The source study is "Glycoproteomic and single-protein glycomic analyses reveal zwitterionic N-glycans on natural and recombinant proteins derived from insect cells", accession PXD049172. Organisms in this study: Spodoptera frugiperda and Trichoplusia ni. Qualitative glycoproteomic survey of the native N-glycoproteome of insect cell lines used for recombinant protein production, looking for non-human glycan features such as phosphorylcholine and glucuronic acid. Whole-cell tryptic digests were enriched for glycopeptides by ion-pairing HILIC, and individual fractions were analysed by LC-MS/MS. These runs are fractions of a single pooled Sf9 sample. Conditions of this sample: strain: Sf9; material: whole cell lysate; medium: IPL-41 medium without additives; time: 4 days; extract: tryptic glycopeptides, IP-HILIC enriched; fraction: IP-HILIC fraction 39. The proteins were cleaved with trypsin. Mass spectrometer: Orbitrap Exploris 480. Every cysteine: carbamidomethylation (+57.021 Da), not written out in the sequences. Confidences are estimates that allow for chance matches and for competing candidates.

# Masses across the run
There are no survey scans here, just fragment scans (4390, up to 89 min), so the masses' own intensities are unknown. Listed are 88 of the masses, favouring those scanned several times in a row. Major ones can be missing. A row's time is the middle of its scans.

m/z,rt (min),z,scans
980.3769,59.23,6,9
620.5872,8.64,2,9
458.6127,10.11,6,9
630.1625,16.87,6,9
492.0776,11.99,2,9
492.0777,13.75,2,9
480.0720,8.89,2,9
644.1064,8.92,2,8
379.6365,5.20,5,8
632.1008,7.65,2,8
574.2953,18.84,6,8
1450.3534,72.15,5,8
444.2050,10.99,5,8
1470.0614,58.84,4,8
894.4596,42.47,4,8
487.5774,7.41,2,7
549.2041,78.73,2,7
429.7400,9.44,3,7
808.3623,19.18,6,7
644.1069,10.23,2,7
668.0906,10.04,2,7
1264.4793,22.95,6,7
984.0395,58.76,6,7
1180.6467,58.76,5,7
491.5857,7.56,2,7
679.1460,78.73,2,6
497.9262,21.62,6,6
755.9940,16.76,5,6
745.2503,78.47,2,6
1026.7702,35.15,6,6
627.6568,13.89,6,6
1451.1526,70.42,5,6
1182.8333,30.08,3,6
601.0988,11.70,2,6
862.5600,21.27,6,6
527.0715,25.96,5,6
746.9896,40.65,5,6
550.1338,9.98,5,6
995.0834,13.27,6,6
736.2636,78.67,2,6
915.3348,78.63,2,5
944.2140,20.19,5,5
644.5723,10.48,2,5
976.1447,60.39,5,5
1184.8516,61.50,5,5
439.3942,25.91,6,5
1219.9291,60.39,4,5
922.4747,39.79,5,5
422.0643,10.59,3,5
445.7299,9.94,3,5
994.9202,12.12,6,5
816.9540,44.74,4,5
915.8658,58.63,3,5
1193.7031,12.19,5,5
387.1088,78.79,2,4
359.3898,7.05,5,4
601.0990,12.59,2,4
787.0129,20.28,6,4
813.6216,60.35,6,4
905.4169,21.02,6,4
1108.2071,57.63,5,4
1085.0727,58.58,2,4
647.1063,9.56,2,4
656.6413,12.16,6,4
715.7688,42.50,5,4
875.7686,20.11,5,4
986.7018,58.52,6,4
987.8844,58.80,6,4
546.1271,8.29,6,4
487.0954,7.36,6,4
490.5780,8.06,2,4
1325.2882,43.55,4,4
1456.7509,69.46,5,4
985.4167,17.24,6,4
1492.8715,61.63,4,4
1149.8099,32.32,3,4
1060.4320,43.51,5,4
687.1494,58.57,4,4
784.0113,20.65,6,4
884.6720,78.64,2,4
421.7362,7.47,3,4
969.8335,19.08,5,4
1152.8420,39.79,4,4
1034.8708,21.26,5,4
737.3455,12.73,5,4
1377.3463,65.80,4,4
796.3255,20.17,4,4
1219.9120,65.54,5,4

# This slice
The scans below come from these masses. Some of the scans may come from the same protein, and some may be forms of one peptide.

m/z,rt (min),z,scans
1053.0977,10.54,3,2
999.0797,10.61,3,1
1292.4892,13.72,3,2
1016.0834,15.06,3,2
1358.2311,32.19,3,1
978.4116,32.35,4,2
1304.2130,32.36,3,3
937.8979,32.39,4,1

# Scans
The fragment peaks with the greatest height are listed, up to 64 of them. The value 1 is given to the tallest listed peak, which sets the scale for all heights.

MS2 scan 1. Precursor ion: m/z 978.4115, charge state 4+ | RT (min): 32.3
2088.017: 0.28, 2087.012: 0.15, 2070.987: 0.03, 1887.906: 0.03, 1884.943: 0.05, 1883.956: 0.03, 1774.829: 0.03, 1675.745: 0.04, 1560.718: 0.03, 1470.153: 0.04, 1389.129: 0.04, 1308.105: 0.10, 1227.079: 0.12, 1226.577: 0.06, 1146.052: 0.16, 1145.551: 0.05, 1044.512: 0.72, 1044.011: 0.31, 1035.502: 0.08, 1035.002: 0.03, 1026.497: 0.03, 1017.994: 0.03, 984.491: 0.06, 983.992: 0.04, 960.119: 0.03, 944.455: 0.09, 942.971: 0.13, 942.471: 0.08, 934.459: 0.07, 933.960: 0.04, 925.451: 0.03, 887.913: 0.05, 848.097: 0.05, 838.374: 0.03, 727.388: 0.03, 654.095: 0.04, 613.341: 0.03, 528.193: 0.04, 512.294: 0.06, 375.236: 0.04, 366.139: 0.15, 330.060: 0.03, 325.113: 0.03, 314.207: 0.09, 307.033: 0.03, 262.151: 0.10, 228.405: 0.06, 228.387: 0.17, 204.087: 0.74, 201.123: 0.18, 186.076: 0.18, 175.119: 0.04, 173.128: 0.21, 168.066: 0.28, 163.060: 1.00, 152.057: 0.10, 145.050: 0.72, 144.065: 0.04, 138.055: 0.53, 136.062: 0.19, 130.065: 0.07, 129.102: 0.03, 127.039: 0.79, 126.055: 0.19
Identified fragments:
| m/z | ion |
|---|---|
| 138.055 | oxonium HexNAc fragment |
| 144.065 | oxonium HexNAc fragment |
| 168.066 | oxonium HexNAc-2H2O |
| 173.128 | a2+ |
| 175.119 | y1+ |
| 186.076 | oxonium HexNAc-H2O |
| 201.123 | b2+ |
| 204.087 | oxonium HexNAc |
| 262.151 | y2+ |
| 314.207 | b3+ |
| 366.139 | oxonium HexHexNAc |
| 375.236 | y3+ |
| 512.294 | y4+ |
| 528.193 | oxonium Hex2HexNAc |
| 613.341 | y5+ |
| 727.388 | y6+ |
| 942.471 | Y0++ |
| 942.971 | Y0++ M+1 |
| 1026.497 | b9-NH3+ |
| 1044.011 | Y1++ |
| 1044.512 | Y1++ M+1 |
| 1145.551 | Y2++ |
| 1226.577 | Y3++ |
| 1227.079 | Y3++ M+1 |
| 2087.012 | Y1+ |
| 2088.017 | Y1+ M+1 |
Sequence: TVIVDNNTWNNTHISR with an N-glycan of composition HexNAc2Hex10 (+2026.687 Da); the site is not settled - 0.90
From: Dolichyl-diphosphooligosaccharide--protein glycosyltransferase subunit STT3A (LOC118262609, A0A2H1VSY6)

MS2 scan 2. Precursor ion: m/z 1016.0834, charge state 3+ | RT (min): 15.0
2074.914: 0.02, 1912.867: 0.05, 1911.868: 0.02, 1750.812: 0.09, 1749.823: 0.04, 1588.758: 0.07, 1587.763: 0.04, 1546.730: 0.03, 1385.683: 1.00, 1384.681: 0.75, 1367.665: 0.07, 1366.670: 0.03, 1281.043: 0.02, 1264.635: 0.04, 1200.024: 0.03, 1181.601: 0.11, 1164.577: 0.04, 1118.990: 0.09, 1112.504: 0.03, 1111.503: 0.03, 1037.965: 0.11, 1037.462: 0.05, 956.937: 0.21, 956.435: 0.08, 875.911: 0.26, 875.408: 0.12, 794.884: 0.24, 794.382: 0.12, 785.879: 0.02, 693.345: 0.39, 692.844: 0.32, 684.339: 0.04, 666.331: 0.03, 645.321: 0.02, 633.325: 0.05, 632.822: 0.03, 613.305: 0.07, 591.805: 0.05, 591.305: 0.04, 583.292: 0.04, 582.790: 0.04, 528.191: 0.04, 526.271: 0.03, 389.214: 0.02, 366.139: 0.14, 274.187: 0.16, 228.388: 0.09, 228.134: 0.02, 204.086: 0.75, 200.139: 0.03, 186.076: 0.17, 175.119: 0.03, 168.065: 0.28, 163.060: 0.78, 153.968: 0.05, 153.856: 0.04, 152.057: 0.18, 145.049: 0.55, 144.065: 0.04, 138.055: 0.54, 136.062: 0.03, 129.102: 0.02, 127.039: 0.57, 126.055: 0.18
Identified fragments:
| m/z | ion |
|---|---|
| 138.055 | oxonium HexNAc fragment |
| 144.065 | oxonium HexNAc fragment |
| 168.065 | oxonium HexNAc-2H2O |
| 175.119 | y1+ |
| 186.076 | oxonium HexNAc-H2O |
| 200.139 | a2+ |
| 204.086 | oxonium HexNAc |
| 228.134 | b2+ |
| 274.187 | y2+ |
| 366.139 | oxonium HexHexNAc |
| 389.214 | y3+ |
| 526.271 | y4+ |
| 528.191 | oxonium Hex2HexNAc |
| 591.305 | Y0++ |
| 591.805 | Y0++ M+1 |
| 613.305 | y5+ |
| 692.844 | Y1++ |
| 693.345 | Y1++ M+1 |
| 794.382 | Y2++ |
| 875.408 | Y3++ |
| 956.435 | Y4++ |
| 1037.462 | Y5++ |
| 1037.965 | Y5++ M+1 |
| 1181.601 | Y0+ |
| 1384.681 | Y1+ |
| 1385.683 | Y1+ M+1 |
| 1587.763 | Y2+ |
| 1588.758 | Y2+ M+1 |
| 1749.823 | Y3+ |
| 1750.812 | Y3+ M+1 |
| 1911.868 | Y4+ |
| 1912.867 | Y4+ M+1 |
Sequence: NLNN(+1864.63)ISHDVR - 0.90
From: SFRICE_024302 (SFRICE_024302, A0A2H1WP45)

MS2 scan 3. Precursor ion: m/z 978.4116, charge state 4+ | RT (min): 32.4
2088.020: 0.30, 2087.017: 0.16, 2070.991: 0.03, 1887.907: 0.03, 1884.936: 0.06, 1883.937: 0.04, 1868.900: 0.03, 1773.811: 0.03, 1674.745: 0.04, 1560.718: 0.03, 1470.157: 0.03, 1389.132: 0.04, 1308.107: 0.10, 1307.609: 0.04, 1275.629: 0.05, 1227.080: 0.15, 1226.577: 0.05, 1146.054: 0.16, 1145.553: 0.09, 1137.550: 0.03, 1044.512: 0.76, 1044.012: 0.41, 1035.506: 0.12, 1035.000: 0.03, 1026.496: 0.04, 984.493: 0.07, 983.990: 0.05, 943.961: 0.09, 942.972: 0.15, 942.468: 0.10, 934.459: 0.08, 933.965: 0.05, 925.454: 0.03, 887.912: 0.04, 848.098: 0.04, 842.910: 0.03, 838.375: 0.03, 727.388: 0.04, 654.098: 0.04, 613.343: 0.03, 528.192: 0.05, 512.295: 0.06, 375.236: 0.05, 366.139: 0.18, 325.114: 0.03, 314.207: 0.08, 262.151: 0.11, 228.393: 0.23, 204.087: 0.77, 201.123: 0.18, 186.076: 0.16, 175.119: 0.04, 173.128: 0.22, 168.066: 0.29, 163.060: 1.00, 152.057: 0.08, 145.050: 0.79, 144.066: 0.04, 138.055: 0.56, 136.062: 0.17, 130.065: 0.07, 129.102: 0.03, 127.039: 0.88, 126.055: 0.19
Identified fragments:
| m/z | ion |
|---|---|
| 138.055 | oxonium HexNAc fragment |
| 144.066 | oxonium HexNAc fragment |
| 168.066 | oxonium HexNAc-2H2O |
| 173.128 | a2+ |
| 175.119 | y1+ |
| 186.076 | oxonium HexNAc-H2O |
| 201.123 | b2+ |
| 204.087 | oxonium HexNAc |
| 262.151 | y2+ |
| 314.207 | b3+ |
| 366.139 | oxonium HexHexNAc |
| 375.236 | y3+ |
| 512.295 | y4+ |
| 528.192 | oxonium Hex2HexNAc |
| 613.343 | y5+ |
| 727.388 | y6+ |
| 942.468 | Y0++ |
| 942.972 | Y0++ M+1 |
| 1026.496 | b9-NH3+ |
| 1044.012 | Y1++ |
| 1044.512 | Y1++ M+1 |
| 1145.553 | Y2++ |
| 1146.054 | Y2++ M+1 |
| 1226.577 | Y3++ |
| 1307.609 | Y4++ |
| 1308.107 | Y4++ M+1 |
| 1883.937 | Y0+ |
| 1884.936 | Y0+ M+1 |
| 2087.017 | Y1+ |
| 2088.020 | Y1+ M+1 |
Sequence: TVIVDNNTWNNTHISR + an N-glycan of composition HexNAc2Hex10 (+2026.687 Da) (site open) - 0.90
From: Dolichyl-diphosphooligosaccharide--protein glycosyltransferase subunit STT3A (LOC118262609, A0A2H1VSY6)

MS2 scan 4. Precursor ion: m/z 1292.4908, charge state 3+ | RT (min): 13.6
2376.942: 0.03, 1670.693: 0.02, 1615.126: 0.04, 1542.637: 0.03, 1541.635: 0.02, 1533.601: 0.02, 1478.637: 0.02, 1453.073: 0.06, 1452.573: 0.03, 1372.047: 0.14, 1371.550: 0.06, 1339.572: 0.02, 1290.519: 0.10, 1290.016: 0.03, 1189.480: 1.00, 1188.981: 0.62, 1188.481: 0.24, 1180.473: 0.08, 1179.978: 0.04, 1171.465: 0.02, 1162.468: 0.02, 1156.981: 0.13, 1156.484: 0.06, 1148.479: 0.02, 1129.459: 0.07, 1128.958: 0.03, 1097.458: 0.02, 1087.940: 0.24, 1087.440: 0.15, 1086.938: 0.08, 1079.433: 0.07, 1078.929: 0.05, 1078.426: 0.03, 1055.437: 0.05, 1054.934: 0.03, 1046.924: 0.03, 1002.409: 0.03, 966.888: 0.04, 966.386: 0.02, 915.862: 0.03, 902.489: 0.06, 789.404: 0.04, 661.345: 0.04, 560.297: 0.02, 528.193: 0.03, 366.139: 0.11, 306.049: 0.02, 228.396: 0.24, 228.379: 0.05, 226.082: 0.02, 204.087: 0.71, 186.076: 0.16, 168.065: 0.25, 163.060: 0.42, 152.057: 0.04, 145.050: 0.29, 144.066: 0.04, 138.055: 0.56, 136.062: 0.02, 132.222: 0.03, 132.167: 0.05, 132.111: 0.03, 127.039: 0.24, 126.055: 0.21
Identified fragments:
| m/z | ion |
|---|---|
| 138.055 | oxonium HexNAc fragment |
| 144.066 | oxonium HexNAc fragment |
| 168.065 | oxonium HexNAc-2H2O |
| 186.076 | oxonium HexNAc-H2O |
| 204.087 | oxonium HexNAc |
| 226.082 | b3-NH3+ |
| 366.139 | oxonium HexHexNAc |
| 528.193 | oxonium Hex2HexNAc |
| 560.297 | y4+ |
| 661.345 | y5+ |
| 789.404 | y6+ |
| 902.489 | y7+ |
| 1086.938 | Y0++ |
| 1087.440 | Y0++ M+1 |
| 1087.940 | Y0++ M+2 |
| 1188.481 | Y1++ |
| 1188.981 | Y1++ M+1 |
| 1189.480 | Y1++ M+2 |
| 1290.016 | Y2++ |
| 1541.635 | y12+ |
| 1542.637 | y12+ M+1 |
Sequence: GN(+1702.58)ATCGAGM(+15.99)CCDLQTCRPK - 0.90
From: Disintegrin and metalloproteinase domain-containing protein 12 isoform X1 (LOC118270259, A0A9R0EXR1)

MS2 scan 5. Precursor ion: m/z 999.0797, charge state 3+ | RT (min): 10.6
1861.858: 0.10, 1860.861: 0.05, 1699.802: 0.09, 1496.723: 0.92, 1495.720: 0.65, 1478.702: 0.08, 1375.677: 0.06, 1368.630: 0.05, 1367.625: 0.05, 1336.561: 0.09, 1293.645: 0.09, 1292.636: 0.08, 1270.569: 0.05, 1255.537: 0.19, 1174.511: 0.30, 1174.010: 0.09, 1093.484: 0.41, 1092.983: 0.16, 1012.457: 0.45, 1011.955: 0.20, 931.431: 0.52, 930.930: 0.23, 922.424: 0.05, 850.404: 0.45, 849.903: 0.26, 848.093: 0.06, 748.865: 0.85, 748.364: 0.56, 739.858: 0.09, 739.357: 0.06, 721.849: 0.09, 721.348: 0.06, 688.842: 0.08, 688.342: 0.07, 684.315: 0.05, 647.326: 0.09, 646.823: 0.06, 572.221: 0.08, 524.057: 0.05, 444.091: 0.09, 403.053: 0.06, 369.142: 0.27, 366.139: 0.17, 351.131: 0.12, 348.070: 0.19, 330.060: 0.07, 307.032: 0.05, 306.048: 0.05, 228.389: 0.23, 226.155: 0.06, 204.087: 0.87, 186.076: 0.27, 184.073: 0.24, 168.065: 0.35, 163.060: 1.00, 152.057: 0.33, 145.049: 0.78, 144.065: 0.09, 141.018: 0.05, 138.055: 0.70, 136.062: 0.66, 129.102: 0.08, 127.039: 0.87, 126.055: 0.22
Identified fragments: none
Sequence: unassigned

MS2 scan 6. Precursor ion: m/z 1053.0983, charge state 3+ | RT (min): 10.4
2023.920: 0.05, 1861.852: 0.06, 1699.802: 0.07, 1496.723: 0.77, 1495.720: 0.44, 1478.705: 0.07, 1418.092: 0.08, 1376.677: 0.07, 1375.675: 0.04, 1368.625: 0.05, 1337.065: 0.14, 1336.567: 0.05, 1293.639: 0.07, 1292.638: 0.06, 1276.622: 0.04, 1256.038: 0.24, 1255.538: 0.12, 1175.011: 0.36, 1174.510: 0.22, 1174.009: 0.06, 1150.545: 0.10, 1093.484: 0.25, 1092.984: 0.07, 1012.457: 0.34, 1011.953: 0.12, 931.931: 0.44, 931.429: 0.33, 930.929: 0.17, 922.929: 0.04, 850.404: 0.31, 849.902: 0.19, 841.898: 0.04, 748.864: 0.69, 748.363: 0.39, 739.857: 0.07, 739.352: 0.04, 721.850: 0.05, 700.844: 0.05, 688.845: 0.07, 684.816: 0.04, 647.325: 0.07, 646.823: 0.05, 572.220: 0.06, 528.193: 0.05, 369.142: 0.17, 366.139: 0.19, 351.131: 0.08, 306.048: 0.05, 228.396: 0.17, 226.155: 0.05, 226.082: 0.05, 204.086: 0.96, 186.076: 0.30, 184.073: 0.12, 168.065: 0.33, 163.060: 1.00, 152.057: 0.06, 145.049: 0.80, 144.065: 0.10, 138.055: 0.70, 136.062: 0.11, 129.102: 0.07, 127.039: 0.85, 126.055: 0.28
Identified fragments: none
Sequence: none found

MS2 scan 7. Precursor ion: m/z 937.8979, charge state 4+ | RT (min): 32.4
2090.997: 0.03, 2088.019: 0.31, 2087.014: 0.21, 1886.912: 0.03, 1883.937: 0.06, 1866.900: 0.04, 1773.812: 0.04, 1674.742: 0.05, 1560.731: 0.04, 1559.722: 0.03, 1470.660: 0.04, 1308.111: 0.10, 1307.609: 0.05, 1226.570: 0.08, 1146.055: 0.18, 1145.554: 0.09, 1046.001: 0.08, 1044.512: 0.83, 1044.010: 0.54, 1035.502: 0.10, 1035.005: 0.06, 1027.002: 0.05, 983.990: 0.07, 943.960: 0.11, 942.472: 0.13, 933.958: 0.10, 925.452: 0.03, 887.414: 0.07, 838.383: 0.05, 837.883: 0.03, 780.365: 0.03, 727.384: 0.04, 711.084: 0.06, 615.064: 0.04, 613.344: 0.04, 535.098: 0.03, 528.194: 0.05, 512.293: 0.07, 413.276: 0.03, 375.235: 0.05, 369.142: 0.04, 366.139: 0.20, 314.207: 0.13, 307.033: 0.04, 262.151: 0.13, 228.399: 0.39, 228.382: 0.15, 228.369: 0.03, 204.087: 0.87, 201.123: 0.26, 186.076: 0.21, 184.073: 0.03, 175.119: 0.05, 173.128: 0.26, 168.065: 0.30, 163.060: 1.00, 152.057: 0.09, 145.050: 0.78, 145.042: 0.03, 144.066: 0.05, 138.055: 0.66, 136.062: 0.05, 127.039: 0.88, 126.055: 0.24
Identified fragments:
| m/z | ion |
|---|---|
| 138.055 | oxonium HexNAc fragment |
| 144.066 | oxonium HexNAc fragment |
| 168.065 | oxonium HexNAc-2H2O |
| 173.128 | a2+ |
| 175.119 | y1+ |
| 186.076 | oxonium HexNAc-H2O |
| 201.123 | b2+ |
| 204.087 | oxonium HexNAc |
| 262.151 | y2+ |
| 314.207 | b3+ |
| 366.139 | oxonium HexHexNAc |
| 375.235 | y3+ |
| 413.276 | b4+ |
| 512.293 | y4+ |
| 528.194 | oxonium Hex2HexNAc |
| 613.344 | y5+ |
| 727.384 | y6+ |
| 942.472 | Y0++ |
| 1044.010 | Y1++ |
| 1044.512 | Y1++ M+1 |
| 1145.554 | Y2++ |
| 1146.055 | Y2++ M+1 |
| 1226.570 | Y3++ |
| 1307.609 | Y4++ |
| 1308.111 | Y4++ M+1 |
| 1883.937 | Y0+ |
| 2087.014 | Y1+ |
| 2088.019 | Y1+ M+1 |
Sequence: TVIVDNNTWNNTHISR and an N-glycan of composition HexNAc2Hex9 (+1864.634 Da), position not fixed by the fragments - 0.90
From: Dolichyl-diphosphooligosaccharide--protein glycosyltransferase subunit STT3A (LOC118262609, A0A2H1VSY6)

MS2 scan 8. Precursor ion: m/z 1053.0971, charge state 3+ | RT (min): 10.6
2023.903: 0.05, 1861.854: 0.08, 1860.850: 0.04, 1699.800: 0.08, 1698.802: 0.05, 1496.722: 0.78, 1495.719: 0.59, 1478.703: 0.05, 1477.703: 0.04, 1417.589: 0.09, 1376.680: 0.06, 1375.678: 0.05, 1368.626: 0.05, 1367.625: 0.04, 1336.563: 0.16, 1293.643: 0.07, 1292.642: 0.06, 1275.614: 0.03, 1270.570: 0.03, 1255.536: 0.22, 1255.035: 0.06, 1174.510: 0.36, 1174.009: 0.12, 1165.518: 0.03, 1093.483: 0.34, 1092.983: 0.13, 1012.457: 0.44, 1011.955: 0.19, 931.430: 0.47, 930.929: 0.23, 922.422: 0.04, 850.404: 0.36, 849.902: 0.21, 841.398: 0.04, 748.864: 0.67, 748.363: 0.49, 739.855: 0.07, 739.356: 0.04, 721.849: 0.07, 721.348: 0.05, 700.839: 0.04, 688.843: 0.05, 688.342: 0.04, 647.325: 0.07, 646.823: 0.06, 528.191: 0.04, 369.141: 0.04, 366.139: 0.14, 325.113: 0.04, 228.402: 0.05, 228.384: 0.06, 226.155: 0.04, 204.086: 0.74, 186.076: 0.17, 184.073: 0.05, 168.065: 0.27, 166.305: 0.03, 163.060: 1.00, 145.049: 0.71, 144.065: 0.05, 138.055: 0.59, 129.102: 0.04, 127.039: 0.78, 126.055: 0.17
Identified fragments: none
Sequence: none found

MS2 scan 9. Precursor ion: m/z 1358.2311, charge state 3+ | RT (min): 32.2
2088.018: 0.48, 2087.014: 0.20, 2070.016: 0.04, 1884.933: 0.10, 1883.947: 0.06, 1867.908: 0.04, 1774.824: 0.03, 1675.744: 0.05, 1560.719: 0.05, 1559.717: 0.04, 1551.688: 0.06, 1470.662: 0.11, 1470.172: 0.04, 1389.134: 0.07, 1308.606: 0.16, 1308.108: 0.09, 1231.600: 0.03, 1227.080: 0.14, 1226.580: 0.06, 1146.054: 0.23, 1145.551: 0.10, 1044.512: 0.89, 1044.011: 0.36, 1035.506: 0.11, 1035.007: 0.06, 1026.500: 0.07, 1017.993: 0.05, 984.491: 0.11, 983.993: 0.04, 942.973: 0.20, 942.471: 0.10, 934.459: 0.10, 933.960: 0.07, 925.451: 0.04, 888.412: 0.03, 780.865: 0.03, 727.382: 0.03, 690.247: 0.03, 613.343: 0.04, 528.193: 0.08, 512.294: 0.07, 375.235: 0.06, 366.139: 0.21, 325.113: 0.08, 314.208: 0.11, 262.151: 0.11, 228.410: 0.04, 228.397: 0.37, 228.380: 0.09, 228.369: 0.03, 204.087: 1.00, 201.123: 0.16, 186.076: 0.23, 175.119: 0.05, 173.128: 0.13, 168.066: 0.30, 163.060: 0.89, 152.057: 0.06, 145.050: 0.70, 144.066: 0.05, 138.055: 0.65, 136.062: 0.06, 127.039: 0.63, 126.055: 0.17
Identified fragments:
| m/z | ion |
|---|---|
| 138.055 | oxonium HexNAc fragment |
| 144.066 | oxonium HexNAc fragment |
| 168.066 | oxonium HexNAc-2H2O |
| 173.128 | a2+ |
| 175.119 | y1+ |
| 186.076 | oxonium HexNAc-H2O |
| 201.123 | b2+ |
| 204.087 | oxonium HexNAc |
| 262.151 | y2+ |
| 314.208 | b3+ |
| 366.139 | oxonium HexHexNAc |
| 375.235 | y3+ |
| 512.294 | y4+ |
| 528.193 | oxonium Hex2HexNAc |
| 613.343 | y5+ |
| 727.382 | y6+ |
| 942.471 | Y0++ |
| 942.973 | Y0++ M+1 |
| 1044.011 | Y1++ |
| 1044.512 | Y1++ M+1 |
| 1145.551 | Y2++ |
| 1146.054 | Y2++ M+1 |
| 1226.580 | Y3++ |
| 1227.080 | Y3++ M+1 |
| 1883.947 | Y0+ |
| 2087.014 | Y1+ |
| 2088.018 | Y1+ M+1 |
Sequence: TVIVDNNTWNNTHISR and an N-glycan of composition HexNAc2Hex11 (+2188.740 Da), position not fixed by the fragments - 0.90
From: Dolichyl-diphosphooligosaccharide--protein glycosyltransferase subunit STT3A (LOC118262609, A0A2H1VSY6)

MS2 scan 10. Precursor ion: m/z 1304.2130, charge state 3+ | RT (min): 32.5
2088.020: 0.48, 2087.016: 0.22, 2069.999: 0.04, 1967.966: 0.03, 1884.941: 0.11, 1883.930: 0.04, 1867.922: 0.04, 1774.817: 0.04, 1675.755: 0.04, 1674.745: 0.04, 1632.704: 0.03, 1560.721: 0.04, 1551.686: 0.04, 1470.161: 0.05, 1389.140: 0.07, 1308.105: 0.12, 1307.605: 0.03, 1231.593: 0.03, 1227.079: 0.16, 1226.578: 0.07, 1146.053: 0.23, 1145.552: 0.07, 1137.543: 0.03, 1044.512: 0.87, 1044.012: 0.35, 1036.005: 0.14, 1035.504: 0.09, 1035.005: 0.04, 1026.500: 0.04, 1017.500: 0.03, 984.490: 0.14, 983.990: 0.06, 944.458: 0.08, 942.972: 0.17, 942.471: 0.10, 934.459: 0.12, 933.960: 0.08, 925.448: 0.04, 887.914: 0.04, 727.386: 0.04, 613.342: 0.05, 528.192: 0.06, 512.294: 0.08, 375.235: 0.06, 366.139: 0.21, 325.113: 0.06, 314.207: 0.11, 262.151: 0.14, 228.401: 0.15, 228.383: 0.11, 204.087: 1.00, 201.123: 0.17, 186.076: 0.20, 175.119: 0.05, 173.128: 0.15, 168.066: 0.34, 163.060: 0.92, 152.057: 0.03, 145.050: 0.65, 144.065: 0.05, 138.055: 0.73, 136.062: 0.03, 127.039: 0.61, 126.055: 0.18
Identified fragments:
| m/z | ion |
|---|---|
| 138.055 | oxonium HexNAc fragment |
| 144.065 | oxonium HexNAc fragment |
| 168.066 | oxonium HexNAc-2H2O |
| 173.128 | a2+ |
| 175.119 | y1+ |
| 186.076 | oxonium HexNAc-H2O |
| 201.123 | b2+ |
| 204.087 | oxonium HexNAc |
| 262.151 | y2+ |
| 314.207 | b3+ |
| 366.139 | oxonium HexHexNAc |
| 375.235 | y3+ |
| 512.294 | y4+ |
| 528.192 | oxonium Hex2HexNAc |
| 613.342 | y5+ |
| 727.386 | y6+ |
| 942.471 | Y0++ |
| 942.972 | Y0++ M+1 |
| 1044.012 | Y1++ |
| 1044.512 | Y1++ M+1 |
| 1145.552 | Y2++ |
| 1226.578 | Y3++ |
| 1227.079 | Y3++ M+1 |
| 1307.605 | Y4++ |
| 1883.930 | Y0+ |
| 2087.016 | Y1+ |
| 2088.020 | Y1+ M+1 |
Sequence: TVIVDNNTWNNTHISR with an N-glycan of composition HexNAc2Hex10 (+2026.687 Da); the site is not settled - 0.90
From: Dolichyl-diphosphooligosaccharide--protein glycosyltransferase subunit STT3A (LOC118262609, A0A2H1VSY6)

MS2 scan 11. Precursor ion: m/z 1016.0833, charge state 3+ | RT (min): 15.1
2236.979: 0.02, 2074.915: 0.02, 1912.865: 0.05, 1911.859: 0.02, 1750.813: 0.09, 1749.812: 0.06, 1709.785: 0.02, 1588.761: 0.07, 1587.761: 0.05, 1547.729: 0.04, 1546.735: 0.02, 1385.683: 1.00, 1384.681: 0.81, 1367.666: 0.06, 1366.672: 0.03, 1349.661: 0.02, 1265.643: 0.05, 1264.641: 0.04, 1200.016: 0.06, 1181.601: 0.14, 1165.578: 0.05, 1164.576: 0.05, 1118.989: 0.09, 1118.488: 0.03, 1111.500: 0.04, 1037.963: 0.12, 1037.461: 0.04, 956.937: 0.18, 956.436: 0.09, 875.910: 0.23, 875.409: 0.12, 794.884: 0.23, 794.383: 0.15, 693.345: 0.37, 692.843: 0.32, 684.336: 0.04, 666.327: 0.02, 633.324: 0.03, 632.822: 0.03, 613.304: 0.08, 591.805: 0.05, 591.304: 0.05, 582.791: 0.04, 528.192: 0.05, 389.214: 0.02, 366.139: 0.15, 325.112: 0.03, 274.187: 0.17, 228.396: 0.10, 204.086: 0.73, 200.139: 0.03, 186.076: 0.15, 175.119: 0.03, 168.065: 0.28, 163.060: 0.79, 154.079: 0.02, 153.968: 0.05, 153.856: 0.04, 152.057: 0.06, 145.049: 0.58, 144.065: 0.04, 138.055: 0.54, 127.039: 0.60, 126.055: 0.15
Identified fragments:
| m/z | ion |
|---|---|
| 138.055 | oxonium HexNAc fragment |
| 144.065 | oxonium HexNAc fragment |
| 168.065 | oxonium HexNAc-2H2O |
| 175.119 | y1+ |
| 186.076 | oxonium HexNAc-H2O |
| 200.139 | a2+ |
| 204.086 | oxonium HexNAc |
| 274.187 | y2+ |
| 366.139 | oxonium HexHexNAc |
| 389.214 | y3+ |
| 528.192 | oxonium Hex2HexNAc |
| 591.304 | Y0++ |
| 591.805 | Y0++ M+1 |
| 613.304 | y5+ |
| 692.843 | Y1++ |
| 693.345 | Y1++ M+1 |
| 794.383 | Y2++ |
| 794.884 | Y2++ M+1 |
| 875.409 | Y3++ |
| 875.910 | Y3++ M+1 |
| 956.436 | Y4++ |
| 956.937 | Y4++ M+1 |
| 1037.461 | Y5++ |
| 1181.601 | Y0+ |
| 1384.681 | Y1+ |
| 1385.683 | Y1+ M+1 |
| 1587.761 | Y2+ |
| 1588.761 | Y2+ M+1 |
| 1749.812 | Y3+ |
| 1750.813 | Y3+ M+1 |
| 1911.859 | Y4+ |
Sequence: NLNN(+1864.63)ISHDVR - 0.90
From: SFRICE_024302 (SFRICE_024302, A0A2H1WP45)

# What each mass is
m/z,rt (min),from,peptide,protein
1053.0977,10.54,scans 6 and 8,unknown,-
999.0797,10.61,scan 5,unknown,-
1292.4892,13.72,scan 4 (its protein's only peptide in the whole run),GN(+1702.58)ATCGAGM(+15.99)CCDLQTCRPK,Disintegrin and metalloproteinase domain-containing protein 12 isoform X1 (A0A9R0EXR1) (rests on one peptide)
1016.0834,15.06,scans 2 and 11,NLNN(+1864.63)ISHDVR,SFRICE_024302 (A0A2H1WP45)
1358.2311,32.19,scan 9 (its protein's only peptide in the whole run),TVIVDNNTWNNTHISR + an N-glycan of composition HexNAc2Hex11 (+2188.740 Da) (site open),Dolichyl-diphosphooligosaccharide--protein glycosyltransferase subunit STT3A (A0A2H1VSY6) (rests on one peptide)
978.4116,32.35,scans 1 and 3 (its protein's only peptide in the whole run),TVIVDNNTWNNTHISR + an N-glycan of composition HexNAc2Hex10 (+2026.687 Da) (site open),Dolichyl-diphosphooligosaccharide--protein glycosyltransferase subunit STT3A (A0A2H1VSY6) (rests on one peptide)
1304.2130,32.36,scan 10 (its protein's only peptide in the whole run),"TVIVDNNTWNNTHISR, carrying an N-glycan of composition HexNAc2Hex10 (+2026.687 Da) at an undetermined site",Dolichyl-diphosphooligosaccharide--protein glycosyltransferase subunit STT3A (A0A2H1VSY6) (rests on one peptide)
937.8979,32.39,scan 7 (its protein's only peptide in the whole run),"TVIVDNNTWNNTHISR plus an N-glycan of composition HexNAc2Hex9 (+1864.634 Da), site not determined",Dolichyl-diphosphooligosaccharide--protein glycosyltransferase subunit STT3A (A0A2H1VSY6) (rests on one peptide)